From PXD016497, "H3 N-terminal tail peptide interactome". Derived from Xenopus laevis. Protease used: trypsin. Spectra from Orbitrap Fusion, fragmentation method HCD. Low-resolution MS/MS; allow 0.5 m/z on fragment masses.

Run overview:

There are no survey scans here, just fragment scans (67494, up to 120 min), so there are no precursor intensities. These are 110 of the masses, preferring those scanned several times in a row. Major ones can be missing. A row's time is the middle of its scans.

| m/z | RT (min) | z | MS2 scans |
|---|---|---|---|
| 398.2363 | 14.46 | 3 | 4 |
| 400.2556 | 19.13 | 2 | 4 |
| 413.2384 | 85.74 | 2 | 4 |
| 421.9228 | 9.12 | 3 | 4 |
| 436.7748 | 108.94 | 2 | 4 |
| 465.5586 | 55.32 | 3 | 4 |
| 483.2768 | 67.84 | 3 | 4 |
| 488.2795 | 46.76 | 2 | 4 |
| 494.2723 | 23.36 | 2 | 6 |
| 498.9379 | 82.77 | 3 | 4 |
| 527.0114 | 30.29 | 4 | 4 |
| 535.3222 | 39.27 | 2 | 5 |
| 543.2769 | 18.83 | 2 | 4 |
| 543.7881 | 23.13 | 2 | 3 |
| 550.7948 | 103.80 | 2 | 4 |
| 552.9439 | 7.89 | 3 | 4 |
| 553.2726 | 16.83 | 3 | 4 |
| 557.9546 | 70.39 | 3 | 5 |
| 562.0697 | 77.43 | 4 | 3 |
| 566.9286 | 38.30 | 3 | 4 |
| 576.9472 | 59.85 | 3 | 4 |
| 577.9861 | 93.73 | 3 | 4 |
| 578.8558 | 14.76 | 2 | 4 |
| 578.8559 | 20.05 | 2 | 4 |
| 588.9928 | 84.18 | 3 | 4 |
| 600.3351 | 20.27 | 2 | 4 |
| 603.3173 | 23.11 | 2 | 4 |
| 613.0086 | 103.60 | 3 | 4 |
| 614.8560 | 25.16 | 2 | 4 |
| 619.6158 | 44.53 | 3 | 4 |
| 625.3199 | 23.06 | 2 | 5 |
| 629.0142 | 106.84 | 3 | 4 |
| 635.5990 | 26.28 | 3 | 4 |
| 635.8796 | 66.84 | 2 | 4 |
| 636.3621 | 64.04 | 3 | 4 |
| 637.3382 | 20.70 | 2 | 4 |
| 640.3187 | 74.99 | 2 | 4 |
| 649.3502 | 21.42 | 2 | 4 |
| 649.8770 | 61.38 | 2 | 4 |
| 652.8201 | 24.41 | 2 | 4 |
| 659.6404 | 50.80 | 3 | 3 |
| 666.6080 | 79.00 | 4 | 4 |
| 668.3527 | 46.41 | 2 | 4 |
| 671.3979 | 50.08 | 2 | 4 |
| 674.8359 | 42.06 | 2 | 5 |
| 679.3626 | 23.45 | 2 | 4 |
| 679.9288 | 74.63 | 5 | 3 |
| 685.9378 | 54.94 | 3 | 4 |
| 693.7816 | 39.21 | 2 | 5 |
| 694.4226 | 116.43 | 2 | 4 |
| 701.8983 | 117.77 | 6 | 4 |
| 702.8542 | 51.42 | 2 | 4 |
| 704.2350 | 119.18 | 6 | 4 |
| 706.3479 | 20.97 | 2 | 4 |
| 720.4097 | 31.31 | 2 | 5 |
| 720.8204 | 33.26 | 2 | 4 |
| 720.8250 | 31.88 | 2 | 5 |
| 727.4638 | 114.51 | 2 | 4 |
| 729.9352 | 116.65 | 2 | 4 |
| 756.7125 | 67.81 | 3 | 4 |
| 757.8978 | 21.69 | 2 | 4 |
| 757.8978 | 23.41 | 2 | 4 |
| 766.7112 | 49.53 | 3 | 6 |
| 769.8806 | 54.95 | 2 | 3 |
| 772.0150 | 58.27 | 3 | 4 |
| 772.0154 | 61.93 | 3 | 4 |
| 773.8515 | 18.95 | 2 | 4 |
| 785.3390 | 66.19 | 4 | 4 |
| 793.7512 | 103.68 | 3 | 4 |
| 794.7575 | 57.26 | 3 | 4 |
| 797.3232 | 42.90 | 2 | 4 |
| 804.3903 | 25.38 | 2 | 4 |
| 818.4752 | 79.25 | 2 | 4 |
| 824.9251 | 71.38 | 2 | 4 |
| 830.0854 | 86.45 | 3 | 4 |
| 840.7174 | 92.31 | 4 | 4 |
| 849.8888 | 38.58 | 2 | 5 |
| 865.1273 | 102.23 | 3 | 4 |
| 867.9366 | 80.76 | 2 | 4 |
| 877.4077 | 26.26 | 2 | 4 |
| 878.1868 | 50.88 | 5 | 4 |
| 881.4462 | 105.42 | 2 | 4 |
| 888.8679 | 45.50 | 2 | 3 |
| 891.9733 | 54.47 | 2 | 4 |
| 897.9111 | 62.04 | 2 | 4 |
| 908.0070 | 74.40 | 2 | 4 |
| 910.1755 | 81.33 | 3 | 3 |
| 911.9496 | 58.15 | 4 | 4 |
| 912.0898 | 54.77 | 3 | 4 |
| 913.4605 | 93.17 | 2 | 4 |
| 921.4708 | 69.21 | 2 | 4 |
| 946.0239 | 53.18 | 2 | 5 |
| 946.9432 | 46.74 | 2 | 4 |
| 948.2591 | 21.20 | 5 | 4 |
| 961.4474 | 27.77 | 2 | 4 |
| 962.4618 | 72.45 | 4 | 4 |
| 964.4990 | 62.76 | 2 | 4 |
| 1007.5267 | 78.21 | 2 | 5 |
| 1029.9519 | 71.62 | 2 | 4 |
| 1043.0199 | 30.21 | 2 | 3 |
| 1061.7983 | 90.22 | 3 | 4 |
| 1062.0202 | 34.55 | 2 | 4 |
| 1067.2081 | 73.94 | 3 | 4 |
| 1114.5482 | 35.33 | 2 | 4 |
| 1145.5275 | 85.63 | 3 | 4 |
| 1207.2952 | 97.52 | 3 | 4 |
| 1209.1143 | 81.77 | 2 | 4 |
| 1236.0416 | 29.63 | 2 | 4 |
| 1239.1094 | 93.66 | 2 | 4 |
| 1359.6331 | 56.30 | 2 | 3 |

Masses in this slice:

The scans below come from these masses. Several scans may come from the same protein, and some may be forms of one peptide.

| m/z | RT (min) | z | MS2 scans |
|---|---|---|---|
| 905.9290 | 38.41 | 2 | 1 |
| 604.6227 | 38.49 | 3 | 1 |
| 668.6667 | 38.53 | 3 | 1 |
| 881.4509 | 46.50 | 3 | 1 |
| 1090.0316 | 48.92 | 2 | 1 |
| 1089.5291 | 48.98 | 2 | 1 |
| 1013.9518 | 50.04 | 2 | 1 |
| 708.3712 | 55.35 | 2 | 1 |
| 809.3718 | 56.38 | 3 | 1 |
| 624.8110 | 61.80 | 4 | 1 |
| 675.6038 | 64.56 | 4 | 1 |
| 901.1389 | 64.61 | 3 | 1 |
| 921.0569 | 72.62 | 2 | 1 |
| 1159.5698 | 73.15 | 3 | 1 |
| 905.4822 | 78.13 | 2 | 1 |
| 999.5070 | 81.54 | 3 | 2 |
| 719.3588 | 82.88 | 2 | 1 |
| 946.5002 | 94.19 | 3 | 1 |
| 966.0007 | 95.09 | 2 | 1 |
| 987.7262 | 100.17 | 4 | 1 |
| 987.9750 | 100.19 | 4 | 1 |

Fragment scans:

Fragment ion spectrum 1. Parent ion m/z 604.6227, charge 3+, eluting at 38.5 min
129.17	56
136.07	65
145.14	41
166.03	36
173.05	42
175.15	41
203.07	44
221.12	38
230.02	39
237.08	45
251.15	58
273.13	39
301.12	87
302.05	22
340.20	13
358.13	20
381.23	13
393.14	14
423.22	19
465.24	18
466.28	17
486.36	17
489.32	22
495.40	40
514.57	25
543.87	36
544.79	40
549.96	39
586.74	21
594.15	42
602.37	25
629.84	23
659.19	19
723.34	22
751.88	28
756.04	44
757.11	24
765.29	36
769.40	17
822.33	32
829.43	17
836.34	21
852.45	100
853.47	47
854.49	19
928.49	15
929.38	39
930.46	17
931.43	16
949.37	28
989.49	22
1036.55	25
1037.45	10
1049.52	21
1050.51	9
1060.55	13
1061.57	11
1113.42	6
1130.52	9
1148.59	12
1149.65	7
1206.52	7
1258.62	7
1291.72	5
Peptide call: YHGYSDVHSYLNSLR isolated at M+1 (99%)
Source protein: Cell division cycle-associated protein 7 isoform X1 (XB5882685.L, A0A8J0U8Q3)
What each peak is:
- 175.15: y1
- 489.32: y4
- 602.37: y5
- 765.29: y6
- 852.45: y7
- 989.49: y8
- 495.40: y8^2
- 544.79: y9^2
- 756.04: y13^2
- 549.96: y14^3
- 301.12: b2
- 358.13: b3
- 723.34: b6
- 822.33: b7
- 486.36: y8-H2O^2
- 340.20: b3-H2O
- 273.13: a2
- 136.07: immonium Y
- 853.47: y7+i

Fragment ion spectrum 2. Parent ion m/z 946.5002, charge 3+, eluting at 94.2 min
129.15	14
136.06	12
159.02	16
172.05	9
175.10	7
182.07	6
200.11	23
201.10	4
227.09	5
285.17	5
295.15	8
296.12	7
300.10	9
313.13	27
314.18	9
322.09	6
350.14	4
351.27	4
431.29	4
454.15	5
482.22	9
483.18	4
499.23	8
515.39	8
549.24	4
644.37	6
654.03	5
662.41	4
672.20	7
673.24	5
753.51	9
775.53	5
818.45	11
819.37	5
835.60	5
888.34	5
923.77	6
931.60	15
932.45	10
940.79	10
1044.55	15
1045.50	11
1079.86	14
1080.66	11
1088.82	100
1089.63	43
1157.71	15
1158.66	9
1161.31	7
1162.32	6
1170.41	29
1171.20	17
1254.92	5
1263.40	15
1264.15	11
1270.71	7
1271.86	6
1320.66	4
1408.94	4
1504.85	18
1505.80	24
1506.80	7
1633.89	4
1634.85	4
Peptide call: QAIWYPSETQEPHLILLTSDNILR (99%)
Source protein: Nucleoporin 88kDa L homeolog (nup88.L, Q4KLQ6)
What each peak is:
- 175.10: y1
- 515.39: y4
- 818.45: y7
- 931.60: y8
- 1044.55: y9
- 1157.71: y10
- 1270.71: y11
- 1504.85: y13
- 1633.89: y14
- 1088.82: y19^2
- 1170.41: y20^2
- 1263.40: y21^2
- 200.11: b2
- 313.13: b3
- 499.23: b4
- 662.41: b5
- 1161.31: y20-H2O^2
- 182.07: b2-H2O
- 295.15: b3-H2O
- 482.22: b4-NH3
- 644.37: b5-H2O
- 775.53: b13-H2O^2
- 172.05: a2
- 285.17: a3
- 940.79: precursor-H2O^3
- 136.06: immonium Y
- 159.02: immonium W
- 819.37: y7+i
- 932.45: y8+i
- 1045.50: y9+i
- 1158.66: y10+i
- 1271.86: y11+i
- 1634.85: y14+i

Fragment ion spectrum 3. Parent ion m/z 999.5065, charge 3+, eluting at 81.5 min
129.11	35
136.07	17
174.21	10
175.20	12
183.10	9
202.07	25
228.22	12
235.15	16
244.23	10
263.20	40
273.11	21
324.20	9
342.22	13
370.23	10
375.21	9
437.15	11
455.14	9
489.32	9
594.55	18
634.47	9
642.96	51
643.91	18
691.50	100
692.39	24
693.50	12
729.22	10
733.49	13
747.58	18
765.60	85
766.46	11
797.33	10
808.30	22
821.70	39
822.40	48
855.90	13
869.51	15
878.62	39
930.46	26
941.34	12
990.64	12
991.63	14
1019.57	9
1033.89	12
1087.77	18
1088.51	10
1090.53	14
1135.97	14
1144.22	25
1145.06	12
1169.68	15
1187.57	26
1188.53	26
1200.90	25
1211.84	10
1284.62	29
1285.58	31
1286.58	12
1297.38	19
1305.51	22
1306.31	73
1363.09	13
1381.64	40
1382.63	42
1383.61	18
Peptide call: NSANPLLLNSSSKDSSPPPEECLQLLSR (99%)
Source protein: Nucleoporin 88kDa L homeolog (nup88.L, Q4KLQ6)
What each peak is:
- 175.20: y1
- 375.21: y3
- 1090.53: y9
- 1187.57: y10
- 1284.62: y11
- 642.96: y11^2
- 1381.64: y12
- 691.50: y12^2
- 1087.77: y20^2
- 1144.22: y21^2
- 1200.90: y22^2
- 1305.51: y24^2
- 1363.09: y25^2
- 202.07: b2
- 273.11: b3
- 808.30: b16^2
- 1382.63: y12+i

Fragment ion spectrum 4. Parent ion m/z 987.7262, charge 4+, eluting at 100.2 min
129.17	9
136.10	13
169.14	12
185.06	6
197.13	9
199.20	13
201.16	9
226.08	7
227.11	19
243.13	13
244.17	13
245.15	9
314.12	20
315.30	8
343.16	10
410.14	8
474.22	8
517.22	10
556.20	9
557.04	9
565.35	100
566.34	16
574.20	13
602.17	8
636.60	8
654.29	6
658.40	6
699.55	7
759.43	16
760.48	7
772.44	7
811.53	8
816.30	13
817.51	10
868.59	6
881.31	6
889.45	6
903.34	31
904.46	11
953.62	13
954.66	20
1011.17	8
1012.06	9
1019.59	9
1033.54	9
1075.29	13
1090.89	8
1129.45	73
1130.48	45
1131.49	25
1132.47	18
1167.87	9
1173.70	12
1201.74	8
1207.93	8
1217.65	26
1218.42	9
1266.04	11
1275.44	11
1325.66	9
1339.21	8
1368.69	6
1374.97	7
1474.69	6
Peptide call: ENPSLLQQISQHQEQFIQMLNDPVPESGGQGGGGGGGR isolated at M+1 (85%)
Source protein: UV excision repair protein RAD23 (rad23b.S, Q7ZT10)
What each peak is:
- 517.22: y7
- 574.20: y8
- 759.43: y10
- 816.30: y11
- 903.34: y12
- 1129.45: y14
- 565.35: y14^2
- 1325.66: y16
- 654.29: b6
- 954.66: b16^2
- 1011.17: b17^2
- 1075.29: b18^2
- 556.20: y8-H2O
- 226.08: b2-H2O
- 227.11: b2-NH3
- 410.14: b4-H2O
- 760.48: y10+i
- 904.46: y12+i
- 1130.48: y14+i

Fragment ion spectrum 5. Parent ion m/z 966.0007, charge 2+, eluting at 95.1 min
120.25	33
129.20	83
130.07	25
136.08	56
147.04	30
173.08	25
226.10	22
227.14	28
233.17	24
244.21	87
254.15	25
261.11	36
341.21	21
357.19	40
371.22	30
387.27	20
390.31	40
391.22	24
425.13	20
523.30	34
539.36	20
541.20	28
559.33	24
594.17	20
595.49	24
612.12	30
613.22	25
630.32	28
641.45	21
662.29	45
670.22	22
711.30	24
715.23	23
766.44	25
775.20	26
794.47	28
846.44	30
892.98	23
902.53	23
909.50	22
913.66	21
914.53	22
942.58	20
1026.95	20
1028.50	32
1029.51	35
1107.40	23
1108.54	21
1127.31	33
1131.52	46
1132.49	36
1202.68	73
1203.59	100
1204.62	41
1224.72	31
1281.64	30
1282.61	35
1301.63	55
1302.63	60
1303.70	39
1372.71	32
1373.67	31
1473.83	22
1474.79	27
Peptide call: ASLGETAVACDFGPLAALPK (99%)
Source protein: a variant or close relative of Nucleoporin 88kDa L homeolog (nup88.L, Q4KLQ6)
What each peak is:
- 147.04: y1
- 357.19: y3
- 766.44: y8
- 913.66: y9
- 1028.50: y10
- 1131.52: y11
- 1202.68: y12
- 1301.63: y13
- 1372.71: y14
- 1473.83: y15
- 559.33: b6
- 630.32: b7
- 226.10: y2-H2O
- 227.14: y2-NH3
- 254.15: b3-H2O
- 541.20: b6-H2O
- 711.30: b8-H2O
- 244.21: y2 or a3
- 1132.49: y11+i
- 1373.67: y14+i

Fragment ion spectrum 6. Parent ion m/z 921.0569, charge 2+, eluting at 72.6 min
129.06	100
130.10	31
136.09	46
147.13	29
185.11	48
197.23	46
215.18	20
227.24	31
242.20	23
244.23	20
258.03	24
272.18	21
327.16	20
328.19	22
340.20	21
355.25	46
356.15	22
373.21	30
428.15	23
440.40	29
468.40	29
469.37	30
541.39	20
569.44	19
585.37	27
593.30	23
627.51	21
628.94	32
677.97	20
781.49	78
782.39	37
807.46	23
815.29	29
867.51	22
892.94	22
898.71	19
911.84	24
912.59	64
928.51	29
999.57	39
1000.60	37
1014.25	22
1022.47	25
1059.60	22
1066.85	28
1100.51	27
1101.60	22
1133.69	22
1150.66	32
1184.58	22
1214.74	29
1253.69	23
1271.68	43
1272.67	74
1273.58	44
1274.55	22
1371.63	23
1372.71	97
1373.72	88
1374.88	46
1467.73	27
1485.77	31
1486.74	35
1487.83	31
Peptide call: KLLLTGDTAFPVLVTPR (90%)
Source protein: TRPM8 channel-associated factor homolog (tcaf, Q5XHI4)
What each peak is:
- 272.18: y2
- 373.21: y3
- 585.37: y5
- 781.49: y7
- 928.51: y8
- 999.57: y9
- 1100.51: y10
- 1272.67: y12
- 1373.72: y13
- 1486.74: y14
- 242.20: b2
- 355.25: b3
- 468.40: b4
- 569.44: b5
- 628.94: b12^2
- 327.16: a3
- 440.40: a4
- 541.39: a5
- 911.84: precursor-H2O^2
- 782.39: y7+i
- 1101.60: y10+i
- 1273.58: y12+i
- 1374.88: y13+i
- 1487.83: y14+i

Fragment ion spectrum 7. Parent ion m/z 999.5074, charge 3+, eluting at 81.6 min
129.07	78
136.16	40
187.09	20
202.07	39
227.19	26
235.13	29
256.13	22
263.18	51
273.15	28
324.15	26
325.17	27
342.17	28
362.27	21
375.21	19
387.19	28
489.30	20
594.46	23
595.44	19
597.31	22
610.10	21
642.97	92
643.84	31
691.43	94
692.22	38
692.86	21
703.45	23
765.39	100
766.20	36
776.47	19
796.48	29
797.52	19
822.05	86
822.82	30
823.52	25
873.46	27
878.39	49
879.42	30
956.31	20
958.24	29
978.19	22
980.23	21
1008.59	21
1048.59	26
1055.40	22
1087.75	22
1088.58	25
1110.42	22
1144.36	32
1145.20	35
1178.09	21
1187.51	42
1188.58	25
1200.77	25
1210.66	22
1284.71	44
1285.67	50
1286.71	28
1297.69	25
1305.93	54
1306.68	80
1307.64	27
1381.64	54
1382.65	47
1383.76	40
Same precursor as scan 3 and at about the same time. The peaks in common include scan 3's y11, y11^2, y12, y12^2, y20^2, y21^2, y22^2 and y24^2.
Peptide call: NSANPLLLNSSSKDSSPPPEECLQLLSR (90%)
Source protein: Nucleoporin 88kDa L homeolog (nup88.L, Q4KLQ6)
What each peak is:
- 375.21: y3
- 1187.51: y10
- 1284.71: y11
- 642.97: y11^2
- 1381.64: y12
- 691.43: y12^2
- 1087.75: y20^2
- 1144.36: y21^2
- 1200.77: y22^2
- 1305.93: y24^2
- 202.07: b2
- 273.15: b3
- 387.19: b4
- 597.31: b6
- 823.52: b8
- 978.19: y18-H2O^2
- 256.13: b3-NH3
- 594.46: y10^2 or y16-H2O^3
- 1188.58: y10+i
- 1382.65: y12+i

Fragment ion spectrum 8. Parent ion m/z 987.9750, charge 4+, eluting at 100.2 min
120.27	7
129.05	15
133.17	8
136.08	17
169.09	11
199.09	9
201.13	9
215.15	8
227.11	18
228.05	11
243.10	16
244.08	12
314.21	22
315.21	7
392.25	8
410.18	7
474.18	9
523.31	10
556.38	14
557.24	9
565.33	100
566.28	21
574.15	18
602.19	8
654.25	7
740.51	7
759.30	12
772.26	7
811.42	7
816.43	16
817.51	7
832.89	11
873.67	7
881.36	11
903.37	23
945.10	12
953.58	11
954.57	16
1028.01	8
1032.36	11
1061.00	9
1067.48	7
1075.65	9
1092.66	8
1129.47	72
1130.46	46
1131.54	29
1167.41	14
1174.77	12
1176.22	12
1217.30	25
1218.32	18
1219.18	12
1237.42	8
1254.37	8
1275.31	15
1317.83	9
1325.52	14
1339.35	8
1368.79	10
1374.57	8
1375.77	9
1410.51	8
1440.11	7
Peptide call: ENPSLLQQISQHQEQFIQMLNDPVPESGGQGGGGGGGR isolated at M+2 (80%)
Source protein: UV excision repair protein RAD23 (rad23b.S, Q7ZT10), if the peptide is right
What each peak is:
- 574.15: y8
- 759.30: y10
- 816.43: y11
- 903.37: y12
- 1032.36: y13
- 1129.47: y14
- 565.33: y14^2
- 1325.52: y16
- 654.25: b6
- 1375.77: b12
- 881.36: b15^2
- 954.57: b16^2
- 1254.37: b21^2
- 227.11: b2-NH3
- 410.18: b4-H2O
- 523.31: b5-H2O
- 817.51: y11+i
- 1130.46: y14+i

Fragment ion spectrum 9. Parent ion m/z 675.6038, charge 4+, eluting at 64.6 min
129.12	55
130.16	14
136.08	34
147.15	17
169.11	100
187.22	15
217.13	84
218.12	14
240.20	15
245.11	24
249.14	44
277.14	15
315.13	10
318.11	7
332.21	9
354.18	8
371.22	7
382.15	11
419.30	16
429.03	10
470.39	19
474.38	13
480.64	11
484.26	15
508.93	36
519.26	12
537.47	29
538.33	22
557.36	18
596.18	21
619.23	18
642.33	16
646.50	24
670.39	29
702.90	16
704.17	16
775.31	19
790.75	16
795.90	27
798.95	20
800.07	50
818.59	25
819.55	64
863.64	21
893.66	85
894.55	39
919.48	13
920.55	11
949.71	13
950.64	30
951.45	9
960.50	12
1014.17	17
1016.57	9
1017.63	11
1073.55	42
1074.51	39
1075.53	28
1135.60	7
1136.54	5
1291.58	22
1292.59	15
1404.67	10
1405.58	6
Peptide call: LMADLEKLPGNLLSEDGKQEVSGQK (99%)
Source protein: Cell division cycle-associated protein 7 isoform X1 (XB5882685.L, A0A8J0U8Q3)
What each peak is:
- 147.15: y1
- 332.21: y3
- 419.30: y4
- 775.31: y7
- 960.50: y9
- 1291.58: y12
- 646.50: y12^2
- 1404.67: y13
- 702.90: y13^2
- 893.66: y17^2
- 596.18: y17^3
- 1014.17: y19^2
- 1135.60: y21^2
- 819.55: y23^3
- 245.11: b2
- 129.12: y1-H2O
- 315.13: y3-NH3
- 217.13: a2
- 1292.59: y12+i
- 1405.58: y13+i

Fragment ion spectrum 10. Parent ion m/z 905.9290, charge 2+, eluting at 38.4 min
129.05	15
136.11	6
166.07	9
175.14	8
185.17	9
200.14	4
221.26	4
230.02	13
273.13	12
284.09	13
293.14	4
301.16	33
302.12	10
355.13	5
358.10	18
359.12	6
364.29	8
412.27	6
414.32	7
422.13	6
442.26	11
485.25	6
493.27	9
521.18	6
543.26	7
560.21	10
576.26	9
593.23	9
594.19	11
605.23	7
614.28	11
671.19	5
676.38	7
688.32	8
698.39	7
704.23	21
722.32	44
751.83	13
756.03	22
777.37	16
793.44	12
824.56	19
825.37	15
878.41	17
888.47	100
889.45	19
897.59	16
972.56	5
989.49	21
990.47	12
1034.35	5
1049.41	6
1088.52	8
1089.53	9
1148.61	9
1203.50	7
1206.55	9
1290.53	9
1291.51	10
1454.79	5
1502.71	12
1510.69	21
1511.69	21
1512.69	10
Peptide call: YHGYSDVHSYLNSLR (99%)
Source protein: Cell division cycle-associated protein 7 isoform X1 (XB5882685.L, A0A8J0U8Q3)
What each peak is:
- 175.14: y1
- 989.49: y8
- 1088.52: y9
- 1203.50: y10
- 1290.53: y11
- 1510.69: y13
- 756.03: y13^2
- 824.56: y14^2
- 301.16: b2
- 358.10: b3
- 521.18: b4
- 605.23: b10^2
- 972.56: y8-NH3
- 273.13: a2
- 493.27: a4
- 359.12: b3+i
- 990.47: y8+i
- 1511.69: y13+i

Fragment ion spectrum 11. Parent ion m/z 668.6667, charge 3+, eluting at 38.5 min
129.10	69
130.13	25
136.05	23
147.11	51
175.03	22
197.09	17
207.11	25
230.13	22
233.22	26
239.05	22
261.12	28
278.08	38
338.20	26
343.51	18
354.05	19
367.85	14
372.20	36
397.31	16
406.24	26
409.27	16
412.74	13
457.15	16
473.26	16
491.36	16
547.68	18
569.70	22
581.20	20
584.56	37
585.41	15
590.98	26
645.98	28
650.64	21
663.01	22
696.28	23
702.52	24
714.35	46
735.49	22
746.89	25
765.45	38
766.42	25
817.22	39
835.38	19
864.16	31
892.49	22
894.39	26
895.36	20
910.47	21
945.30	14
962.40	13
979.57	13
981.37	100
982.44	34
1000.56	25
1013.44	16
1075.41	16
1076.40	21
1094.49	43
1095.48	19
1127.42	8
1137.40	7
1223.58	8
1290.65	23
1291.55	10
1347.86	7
Peptide call: SFHTQLPVLSESERDMK (99%)
Source protein: Nucleoporin 88kDa L homeolog (nup88.L, Q4KLQ6)
What each peak is:
- 147.11: y1
- 278.08: y2
- 197.09: y3^2
- 765.45: y6
- 894.39: y7
- 981.37: y8
- 491.36: y8^2
- 1094.49: y9
- 547.68: y9^2
- 1290.65: y11
- 645.98: y11^2
- 702.52: y12^2
- 817.22: y14^2
- 372.20: b3
- 473.26: b4
- 714.35: b6
- 406.24: b7^2
- 910.47: b8
- 864.16: b15^2
- 129.10: y1-H2O
- 261.12: y2-NH3
- 354.05: b3-H2O
- 696.28: b6-H2O
- 892.49: b8-H2O
- 207.11: a2
- 663.01: precursor-H2O^3
- 982.44: y8+i
- 1095.48: y9+i
- 1291.55: y11+i

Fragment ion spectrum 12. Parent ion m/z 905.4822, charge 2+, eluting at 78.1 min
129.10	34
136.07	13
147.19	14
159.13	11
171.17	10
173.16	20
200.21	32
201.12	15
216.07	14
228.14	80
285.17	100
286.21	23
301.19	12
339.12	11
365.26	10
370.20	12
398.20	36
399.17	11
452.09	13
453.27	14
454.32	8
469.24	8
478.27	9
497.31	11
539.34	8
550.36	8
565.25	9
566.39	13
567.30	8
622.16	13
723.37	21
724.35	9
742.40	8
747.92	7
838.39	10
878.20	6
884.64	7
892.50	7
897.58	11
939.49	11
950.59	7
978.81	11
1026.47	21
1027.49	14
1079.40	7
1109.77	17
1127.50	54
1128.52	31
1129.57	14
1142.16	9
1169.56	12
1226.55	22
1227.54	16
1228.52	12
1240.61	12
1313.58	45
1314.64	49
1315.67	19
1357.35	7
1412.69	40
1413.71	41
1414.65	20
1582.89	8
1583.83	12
Peptide call: NLGIVSVTSTDTGSLFAK (99%)
Source protein: tRNA (guanine(27)-N(2))-dimethyltransferase (trmt1l.S, A0A8J1N1V7)
What each peak is:
- 147.19: y1
- 365.26: y3
- 478.27: y4
- 565.25: y5
- 723.37: y7
- 838.39: y8
- 939.49: y9
- 1026.47: y10
- 1127.50: y11
- 1226.55: y12
- 1313.58: y13
- 1412.69: y14
- 1582.89: y16
- 228.14: b2
- 285.17: b3
- 398.20: b4
- 497.31: b5
- 129.10: y1-H2O
- 566.39: b6-H2O
- 1314.64: b14-H2O
- 370.20: a4
- 469.24: a5
- 200.21: a2 or y2-H2O
- 399.17: b4+i
- 724.35: y7+i
- 1027.49: y10+i
- 1128.52: y11+i
- 1315.67: b14-H2O+i
- 1413.71: y14+i

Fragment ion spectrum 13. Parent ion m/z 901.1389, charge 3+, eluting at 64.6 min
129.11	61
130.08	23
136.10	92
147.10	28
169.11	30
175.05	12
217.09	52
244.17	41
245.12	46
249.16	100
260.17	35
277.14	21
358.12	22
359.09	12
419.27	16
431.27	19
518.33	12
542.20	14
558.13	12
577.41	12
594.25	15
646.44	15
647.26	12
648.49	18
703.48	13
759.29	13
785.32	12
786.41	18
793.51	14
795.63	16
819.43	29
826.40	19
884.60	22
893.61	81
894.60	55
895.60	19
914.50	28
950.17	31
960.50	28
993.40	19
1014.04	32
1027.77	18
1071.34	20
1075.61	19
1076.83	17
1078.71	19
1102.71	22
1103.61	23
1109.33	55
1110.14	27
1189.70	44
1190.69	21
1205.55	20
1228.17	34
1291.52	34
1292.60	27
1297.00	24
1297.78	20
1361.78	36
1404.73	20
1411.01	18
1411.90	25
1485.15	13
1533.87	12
Peptide call: LMADLEKLPGNLLSEDGKQEVSGQK isolated at M+2 (99%)
Source protein: Cell division cycle-associated protein 7 isoform X1 (XB5882685.L, A0A8J0U8Q3)
What each peak is:
- 147.10: y1
- 419.27: y4
- 518.33: y5
- 960.50: y9
- 1075.61: y10
- 1291.52: y12
- 646.44: y12^2
- 1404.73: y13
- 759.29: y14^2
- 893.61: y17^2
- 950.17: y18^2
- 1014.04: y19^2
- 1078.71: y20^2
- 795.63: y22^3
- 1228.17: y23^2
- 819.43: y23^3
- 245.12: b2
- 431.27: b4
- 914.50: b8
- 648.49: b12^2
- 129.11: y1-H2O
- 884.60: y17-H2O^2
- 217.09: a2
- 1292.60: y12+i

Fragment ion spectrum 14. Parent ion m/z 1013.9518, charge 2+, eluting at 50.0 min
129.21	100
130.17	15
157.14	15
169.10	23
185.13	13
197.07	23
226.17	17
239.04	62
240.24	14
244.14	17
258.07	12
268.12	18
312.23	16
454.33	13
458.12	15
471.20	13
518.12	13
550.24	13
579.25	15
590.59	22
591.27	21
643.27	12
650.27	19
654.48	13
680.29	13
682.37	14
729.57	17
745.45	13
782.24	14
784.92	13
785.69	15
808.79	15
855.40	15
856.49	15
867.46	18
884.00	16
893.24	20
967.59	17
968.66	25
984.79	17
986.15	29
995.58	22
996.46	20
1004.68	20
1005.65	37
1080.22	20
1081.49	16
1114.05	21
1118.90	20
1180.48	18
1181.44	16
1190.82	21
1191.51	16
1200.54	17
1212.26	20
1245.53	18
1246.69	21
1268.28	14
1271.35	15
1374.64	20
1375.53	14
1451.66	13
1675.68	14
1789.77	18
Peptide call: THNSNVEYNIFEGMESR (90%)
Source protein: Dihydropyrimidinase-related protein 2 (LOC108712711, A0A8J1MRG8)
What each peak is:
- 579.25: y5
- 855.40: y7
- 968.66: y8
- 1245.53: y10
- 1374.64: y11
- 239.04: b2
- 782.24: b7
- 157.14: y1-H2O
- 244.14: y2-H2O
- 1375.53: y11+i

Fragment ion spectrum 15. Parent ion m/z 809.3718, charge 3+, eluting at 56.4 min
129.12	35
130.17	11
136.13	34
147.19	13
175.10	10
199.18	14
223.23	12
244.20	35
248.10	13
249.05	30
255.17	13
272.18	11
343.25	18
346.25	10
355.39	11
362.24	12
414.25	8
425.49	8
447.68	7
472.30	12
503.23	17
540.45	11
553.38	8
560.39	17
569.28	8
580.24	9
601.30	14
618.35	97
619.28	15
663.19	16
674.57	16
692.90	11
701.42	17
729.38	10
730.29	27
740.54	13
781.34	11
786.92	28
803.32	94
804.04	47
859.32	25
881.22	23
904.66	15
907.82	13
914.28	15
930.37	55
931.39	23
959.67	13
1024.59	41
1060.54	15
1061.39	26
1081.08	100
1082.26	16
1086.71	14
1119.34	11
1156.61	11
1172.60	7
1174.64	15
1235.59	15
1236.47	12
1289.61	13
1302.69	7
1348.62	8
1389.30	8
Peptide call: QHLMDRLQDDLMAEEEEAPR (99%)
Source protein: Cell division cycle-associated protein 7 isoform X1 (XB5882685.L, A0A8J0U8Q3)
What each peak is:
- 175.10: y1
- 272.18: y2
- 343.25: y3
- 472.30: y4
- 601.30: y5
- 730.29: y6
- 859.32: y7
- 930.37: y8
- 1061.39: y9
- 1174.64: y10
- 1289.61: y11
- 1024.59: y17^2
- 1081.08: y18^2
- 781.34: b6
- 447.68: b7^2
- 569.28: b9^2
- 248.10: b2-H2O
- 249.05: b2-NH3
- 362.24: b3-NH3
- 1348.62: b11-NH3
- 803.32: precursor-H2O^3
- 931.39: y8+i

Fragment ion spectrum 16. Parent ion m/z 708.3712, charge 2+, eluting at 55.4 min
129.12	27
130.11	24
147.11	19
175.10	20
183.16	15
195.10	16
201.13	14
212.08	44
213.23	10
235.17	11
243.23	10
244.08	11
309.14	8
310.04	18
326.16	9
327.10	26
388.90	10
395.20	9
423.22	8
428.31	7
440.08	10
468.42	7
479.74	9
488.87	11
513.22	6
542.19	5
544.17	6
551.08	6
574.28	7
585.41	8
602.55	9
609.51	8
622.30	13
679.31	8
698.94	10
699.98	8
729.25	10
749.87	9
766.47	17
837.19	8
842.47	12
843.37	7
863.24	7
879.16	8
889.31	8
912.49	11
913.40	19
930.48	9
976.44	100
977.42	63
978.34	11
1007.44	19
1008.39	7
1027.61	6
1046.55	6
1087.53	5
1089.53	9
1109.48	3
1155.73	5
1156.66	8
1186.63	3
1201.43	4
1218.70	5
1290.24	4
Peptide call: NPDIPLSGYVNAR (95%)
Source protein: Vacuolar protein sorting-associated protein 18 homolog (vps18.S, Q6GPN4)
What each peak is:
- 175.10: y1
- 622.30: y5
- 679.31: y6
- 976.44: y9
- 488.87: y9^2
- 1089.53: y10
- 212.08: b2
- 327.10: b3
- 1186.63: y11-H2O
- 195.10: b2-NH3
- 309.14: b3-H2O
- 310.04: b3-NH3
- 423.22: b4-NH3
- 440.08: b4 or y8^2
- 977.42: y9+i

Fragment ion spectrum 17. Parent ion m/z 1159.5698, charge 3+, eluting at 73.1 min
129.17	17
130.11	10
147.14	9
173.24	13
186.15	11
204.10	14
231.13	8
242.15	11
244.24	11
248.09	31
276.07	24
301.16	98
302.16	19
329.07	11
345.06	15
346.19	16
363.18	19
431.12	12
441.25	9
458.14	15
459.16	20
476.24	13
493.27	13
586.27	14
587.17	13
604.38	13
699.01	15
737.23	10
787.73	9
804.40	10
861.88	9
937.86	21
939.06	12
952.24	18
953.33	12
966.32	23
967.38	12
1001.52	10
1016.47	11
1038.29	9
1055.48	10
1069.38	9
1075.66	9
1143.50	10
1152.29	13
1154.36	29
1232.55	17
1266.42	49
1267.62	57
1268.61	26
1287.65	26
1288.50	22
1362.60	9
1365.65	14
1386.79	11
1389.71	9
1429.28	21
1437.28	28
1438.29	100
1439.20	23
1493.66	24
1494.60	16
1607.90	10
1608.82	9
Peptide call: QFSLQPNQANQEESGVLIKVPDTTDYSADPGK (99%)
Source protein: tRNA (guanine(27)-N(2))-dimethyltransferase (trmt1l.S, A0A8J1N1V7)
What each peak is:
- 147.14: y1
- 204.10: y2
- 301.16: y3
- 244.24: y5^2
- 737.23: y7
- 1266.42: y12
- 1365.65: y13
- 1493.66: y14
- 1232.55: y23^2
- 1267.62: y24^2
- 1437.28: y27^2
- 276.07: b2
- 363.18: b3
- 476.24: b4
- 604.38: b5
- 345.06: b3-H2O
- 458.14: b4-H2O
- 459.16: b4-NH3
- 586.27: b5-H2O
- 248.09: a2
- 1494.60: y14+i

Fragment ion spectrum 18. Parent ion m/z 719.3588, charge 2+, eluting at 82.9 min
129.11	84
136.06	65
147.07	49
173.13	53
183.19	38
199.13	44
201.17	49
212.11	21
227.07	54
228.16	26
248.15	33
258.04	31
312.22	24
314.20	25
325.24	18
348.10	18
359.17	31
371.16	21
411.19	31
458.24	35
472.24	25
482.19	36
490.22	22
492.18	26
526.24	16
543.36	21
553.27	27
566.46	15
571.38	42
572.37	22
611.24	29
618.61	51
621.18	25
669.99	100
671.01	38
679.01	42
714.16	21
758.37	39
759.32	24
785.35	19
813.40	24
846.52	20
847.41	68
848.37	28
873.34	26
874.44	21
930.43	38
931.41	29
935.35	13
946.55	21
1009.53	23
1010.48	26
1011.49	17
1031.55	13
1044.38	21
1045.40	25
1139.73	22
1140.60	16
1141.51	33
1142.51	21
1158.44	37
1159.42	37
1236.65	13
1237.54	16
Peptide call: no peptide assigned

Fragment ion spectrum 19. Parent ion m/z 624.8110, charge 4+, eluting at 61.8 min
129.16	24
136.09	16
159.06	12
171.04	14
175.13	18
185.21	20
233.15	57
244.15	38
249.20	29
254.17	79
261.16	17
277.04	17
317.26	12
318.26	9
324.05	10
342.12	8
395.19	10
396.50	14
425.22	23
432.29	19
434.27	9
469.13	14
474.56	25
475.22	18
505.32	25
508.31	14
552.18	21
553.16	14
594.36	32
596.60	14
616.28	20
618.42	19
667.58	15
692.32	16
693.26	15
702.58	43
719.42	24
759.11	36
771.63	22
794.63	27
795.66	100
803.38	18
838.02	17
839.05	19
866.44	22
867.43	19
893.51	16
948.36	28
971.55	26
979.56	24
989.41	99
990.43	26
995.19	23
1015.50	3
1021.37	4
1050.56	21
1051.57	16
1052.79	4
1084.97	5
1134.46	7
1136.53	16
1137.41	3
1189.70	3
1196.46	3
Peptide call: [+42.0106]-AAGEHWQSALSEHALFSSLKER (99%)
Source protein: Nucleoporin 88kDa L homeolog (nup88.L, Q4KLQ6)
What each peak is:
- 175.13: y1
- 432.29: y3
- 719.42: y6
- 866.44: y7
- 979.56: y8
- 1050.56: y9
- 594.36: y10^2
- 702.58: y12^2
- 759.11: y13^2
- 794.63: y14^2
- 838.02: y15^2
- 995.19: y17^2
- 771.63: y20^3
- 185.21: b2
- 508.31: b5
- 159.06: immonium W
- 1051.57: y9+i

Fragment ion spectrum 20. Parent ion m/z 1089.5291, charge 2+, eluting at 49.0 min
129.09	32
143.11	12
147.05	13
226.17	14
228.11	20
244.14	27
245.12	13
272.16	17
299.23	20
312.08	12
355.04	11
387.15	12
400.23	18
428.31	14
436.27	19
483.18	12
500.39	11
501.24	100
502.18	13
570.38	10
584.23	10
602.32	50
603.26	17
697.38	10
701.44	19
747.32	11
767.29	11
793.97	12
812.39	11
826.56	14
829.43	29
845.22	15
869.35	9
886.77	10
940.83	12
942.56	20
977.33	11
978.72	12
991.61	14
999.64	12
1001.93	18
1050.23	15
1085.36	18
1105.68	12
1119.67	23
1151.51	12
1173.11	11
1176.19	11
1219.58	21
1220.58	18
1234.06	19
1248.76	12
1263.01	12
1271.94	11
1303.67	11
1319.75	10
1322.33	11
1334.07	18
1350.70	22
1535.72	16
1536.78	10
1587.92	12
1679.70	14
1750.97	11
Peptide call: GVAAEAGSGQMNYIQVTPQEK (99%)
Source protein: UV excision repair protein RAD23 (rad23b.S, Q7ZT10)
What each peak is:
- 147.05: y1
- 501.24: y4
- 602.32: y5
- 701.44: y6
- 829.43: y7
- 942.56: y8
- 1105.68: y9
- 1219.58: y10
- 1350.70: y11
- 1535.72: y13
- 1679.70: y15
- 1750.97: y16
- 228.11: b3
- 299.23: b4
- 428.31: b5
- 387.15: y3-NH3
- 483.18: y4-H2O
- 584.23: y5-H2O
- 129.09: a2
- 400.23: a5
- 812.39: y7-NH3 or y14^2
- 502.18: y4+i
- 603.26: y5+i
- 1220.58: y10+i
- 1536.78: y13+i

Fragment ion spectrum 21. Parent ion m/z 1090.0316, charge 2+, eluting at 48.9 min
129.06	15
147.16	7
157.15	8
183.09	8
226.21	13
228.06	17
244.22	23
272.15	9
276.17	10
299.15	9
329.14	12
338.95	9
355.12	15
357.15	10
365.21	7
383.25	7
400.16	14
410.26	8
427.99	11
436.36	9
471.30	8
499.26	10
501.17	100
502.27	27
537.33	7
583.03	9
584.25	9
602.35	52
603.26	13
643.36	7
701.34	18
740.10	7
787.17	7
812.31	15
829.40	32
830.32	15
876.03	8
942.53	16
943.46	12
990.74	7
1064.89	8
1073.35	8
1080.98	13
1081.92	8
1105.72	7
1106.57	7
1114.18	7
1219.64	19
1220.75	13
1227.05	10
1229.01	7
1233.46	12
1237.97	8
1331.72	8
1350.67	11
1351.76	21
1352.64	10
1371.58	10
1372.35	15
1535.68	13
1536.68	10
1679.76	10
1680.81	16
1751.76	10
Peptide call: GVAAEAGSGQMNYIQVTPQEK isolated at M+1 (99%)
Source protein: UV excision repair protein RAD23 (rad23b.S, Q7ZT10)
What each peak is:
- 147.16: y1
- 276.17: y2
- 501.17: y4
- 602.35: y5
- 701.34: y6
- 829.40: y7
- 942.53: y8
- 1105.72: y9
- 1219.64: y10
- 1350.67: y11
- 740.10: y12^2
- 1535.68: y13
- 1679.76: y15
- 876.03: y16^2
- 157.15: b2
- 228.06: b3
- 299.15: b4
- 499.26: b6
- 643.36: b8
- 1073.35: b12
- 584.25: y5-H2O
- 410.26: b5-H2O
- 400.16: a5
- 471.30: a6
- 129.06: a2 or y1-H2O
- 812.31: y7-NH3 or y14^2
- 502.27: y4+i
- 603.26: y5+i
- 830.32: y7+i
- 943.46: y8+i
- 1220.75: y10+i
- 1536.68: y13+i

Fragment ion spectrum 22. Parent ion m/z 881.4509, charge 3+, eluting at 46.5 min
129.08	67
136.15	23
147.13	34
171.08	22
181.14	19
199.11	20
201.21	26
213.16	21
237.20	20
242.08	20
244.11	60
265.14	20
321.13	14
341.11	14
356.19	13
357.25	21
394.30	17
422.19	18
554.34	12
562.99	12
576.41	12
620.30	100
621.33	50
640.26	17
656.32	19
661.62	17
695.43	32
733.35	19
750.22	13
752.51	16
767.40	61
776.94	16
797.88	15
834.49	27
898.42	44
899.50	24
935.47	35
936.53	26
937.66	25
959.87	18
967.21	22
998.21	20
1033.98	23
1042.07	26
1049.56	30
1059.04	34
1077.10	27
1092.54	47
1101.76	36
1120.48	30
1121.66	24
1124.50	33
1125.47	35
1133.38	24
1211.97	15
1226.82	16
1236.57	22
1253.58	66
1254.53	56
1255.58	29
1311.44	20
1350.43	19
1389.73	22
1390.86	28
Peptide call: EALQATRQPEEPTAANTTLPTQFK (99%)
Source protein: Negative elongation factor A (nelfa.L, A0A1L8HT19)
What each peak is:
- 147.13: y1
- 422.19: y3
- 620.30: y5
- 733.35: y6
- 834.49: y7
- 935.47: y8
- 1049.56: y9
- 1120.48: y10
- 1389.73: y13
- 695.43: y13^2
- 898.42: b8
- 1124.50: b10
- 562.99: b10^2
- 1253.58: b11
- 797.88: b15^2
- 129.08: y1-H2O
- 1236.57: b11-NH3
- 621.33: y5+i
- 899.50: b8+i
- 936.53: y8+i
- 1121.66: y10+i
- 1254.53: b11+i

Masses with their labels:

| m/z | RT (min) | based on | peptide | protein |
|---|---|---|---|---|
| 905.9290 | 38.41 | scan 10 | YHGYSDVHSYLNSLR | Cell division cycle-associated protein 7 isoform X1 (A0A8J0U8Q3) |
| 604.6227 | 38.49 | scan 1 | YHGYSDVHSYLNSLR isolated at M+1 | Cell division cycle-associated protein 7 isoform X1 (A0A8J0U8Q3) |
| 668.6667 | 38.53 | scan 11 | SFHTQLPVLSESERDMK | nup88.L |
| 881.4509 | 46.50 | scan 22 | EALQATRQPEEPTAANTTLPTQFK | nelfa.L |
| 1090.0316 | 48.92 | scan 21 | GVAAEAGSGQMNYIQVTPQEK isolated at M+1 | rad23b.S |
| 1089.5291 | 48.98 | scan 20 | GVAAEAGSGQMNYIQVTPQEK | rad23b.S |
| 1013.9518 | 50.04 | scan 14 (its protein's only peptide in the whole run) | THNSNVEYNIFEGMESR | Dihydropyrimidinase-related protein 2 (A0A8J1MRG8) (rests on one peptide) |
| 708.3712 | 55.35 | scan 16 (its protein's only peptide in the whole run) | NPDIPLSGYVNAR | vps18.S (rests on one peptide) |
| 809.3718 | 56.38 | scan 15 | QHLMDRLQDDLMAEEEEAPR | Cell division cycle-associated protein 7 isoform X1 (A0A8J0U8Q3) |
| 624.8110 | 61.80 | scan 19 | [+42.0106]-AAGEHWQSALSEHALFSSLKER | nup88.L |
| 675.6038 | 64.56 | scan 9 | LMADLEKLPGNLLSEDGKQEVSGQK | Cell division cycle-associated protein 7 isoform X1 (A0A8J0U8Q3) |
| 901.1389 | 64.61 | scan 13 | LMADLEKLPGNLLSEDGKQEVSGQK isolated at M+2 | Cell division cycle-associated protein 7 isoform X1 (A0A8J0U8Q3) |
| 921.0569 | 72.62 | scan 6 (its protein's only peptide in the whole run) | KLLLTGDTAFPVLVTPR | tcaf (rests on one peptide) |
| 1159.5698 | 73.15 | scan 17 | QFSLQPNQANQEESGVLIKVPDTTDYSADPGK | trmt1l.S |
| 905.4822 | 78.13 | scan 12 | NLGIVSVTSTDTGSLFAK | trmt1l.S |
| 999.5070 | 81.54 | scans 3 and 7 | NSANPLLLNSSSKDSSPPPEECLQLLSR | nup88.L |
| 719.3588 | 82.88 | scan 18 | unlabelled | - |
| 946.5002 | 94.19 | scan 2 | QAIWYPSETQEPHLILLTSDNILR | nup88.L |
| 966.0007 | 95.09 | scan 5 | ASLGETAVACDFGPLAALPK | a variant or close relative of nup88.L |
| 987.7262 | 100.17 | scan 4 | ENPSLLQQISQHQEQFIQMLNDPVPESGGQGGGGGGGR isolated at M+1 | rad23b.S |
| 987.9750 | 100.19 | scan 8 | ENPSLLQQISQHQEQFIQMLNDPVPESGGQGGGGGGGR isolated at M+2 (uncertain) | rad23b.S, if the peptide is right |

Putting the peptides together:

- Scans 1, 9, 10, 13 and 15: 3 peptides of Cell division cycle-associated protein 7 isoform X1 (XB5882685.L, A0A8J0U8Q3). These scans cover residues 151-175, 218-237 and 364-378 of its 388 residues.
- Scans 2, 3, 5, 7, 11 and 19: 5 peptides of Nucleoporin 88kDa L homeolog (nup88.L, Q4KLQ6) or of its close relatives.
- Scans 4, 20 and 21: 2 peptides of UV excision repair protein RAD23 (rad23b.S, Q7ZT10). These scans cover residues 312-370 of its 412 residues. Scan 8 may belong here too.
- Scans 12 and 17: 2 peptides of tRNA (guanine(27)-N(2))-dimethyltransferase (trmt1l.S, A0A8J1N1V7). These scans cover residues 354-371 and 537-568 of its 685 residues.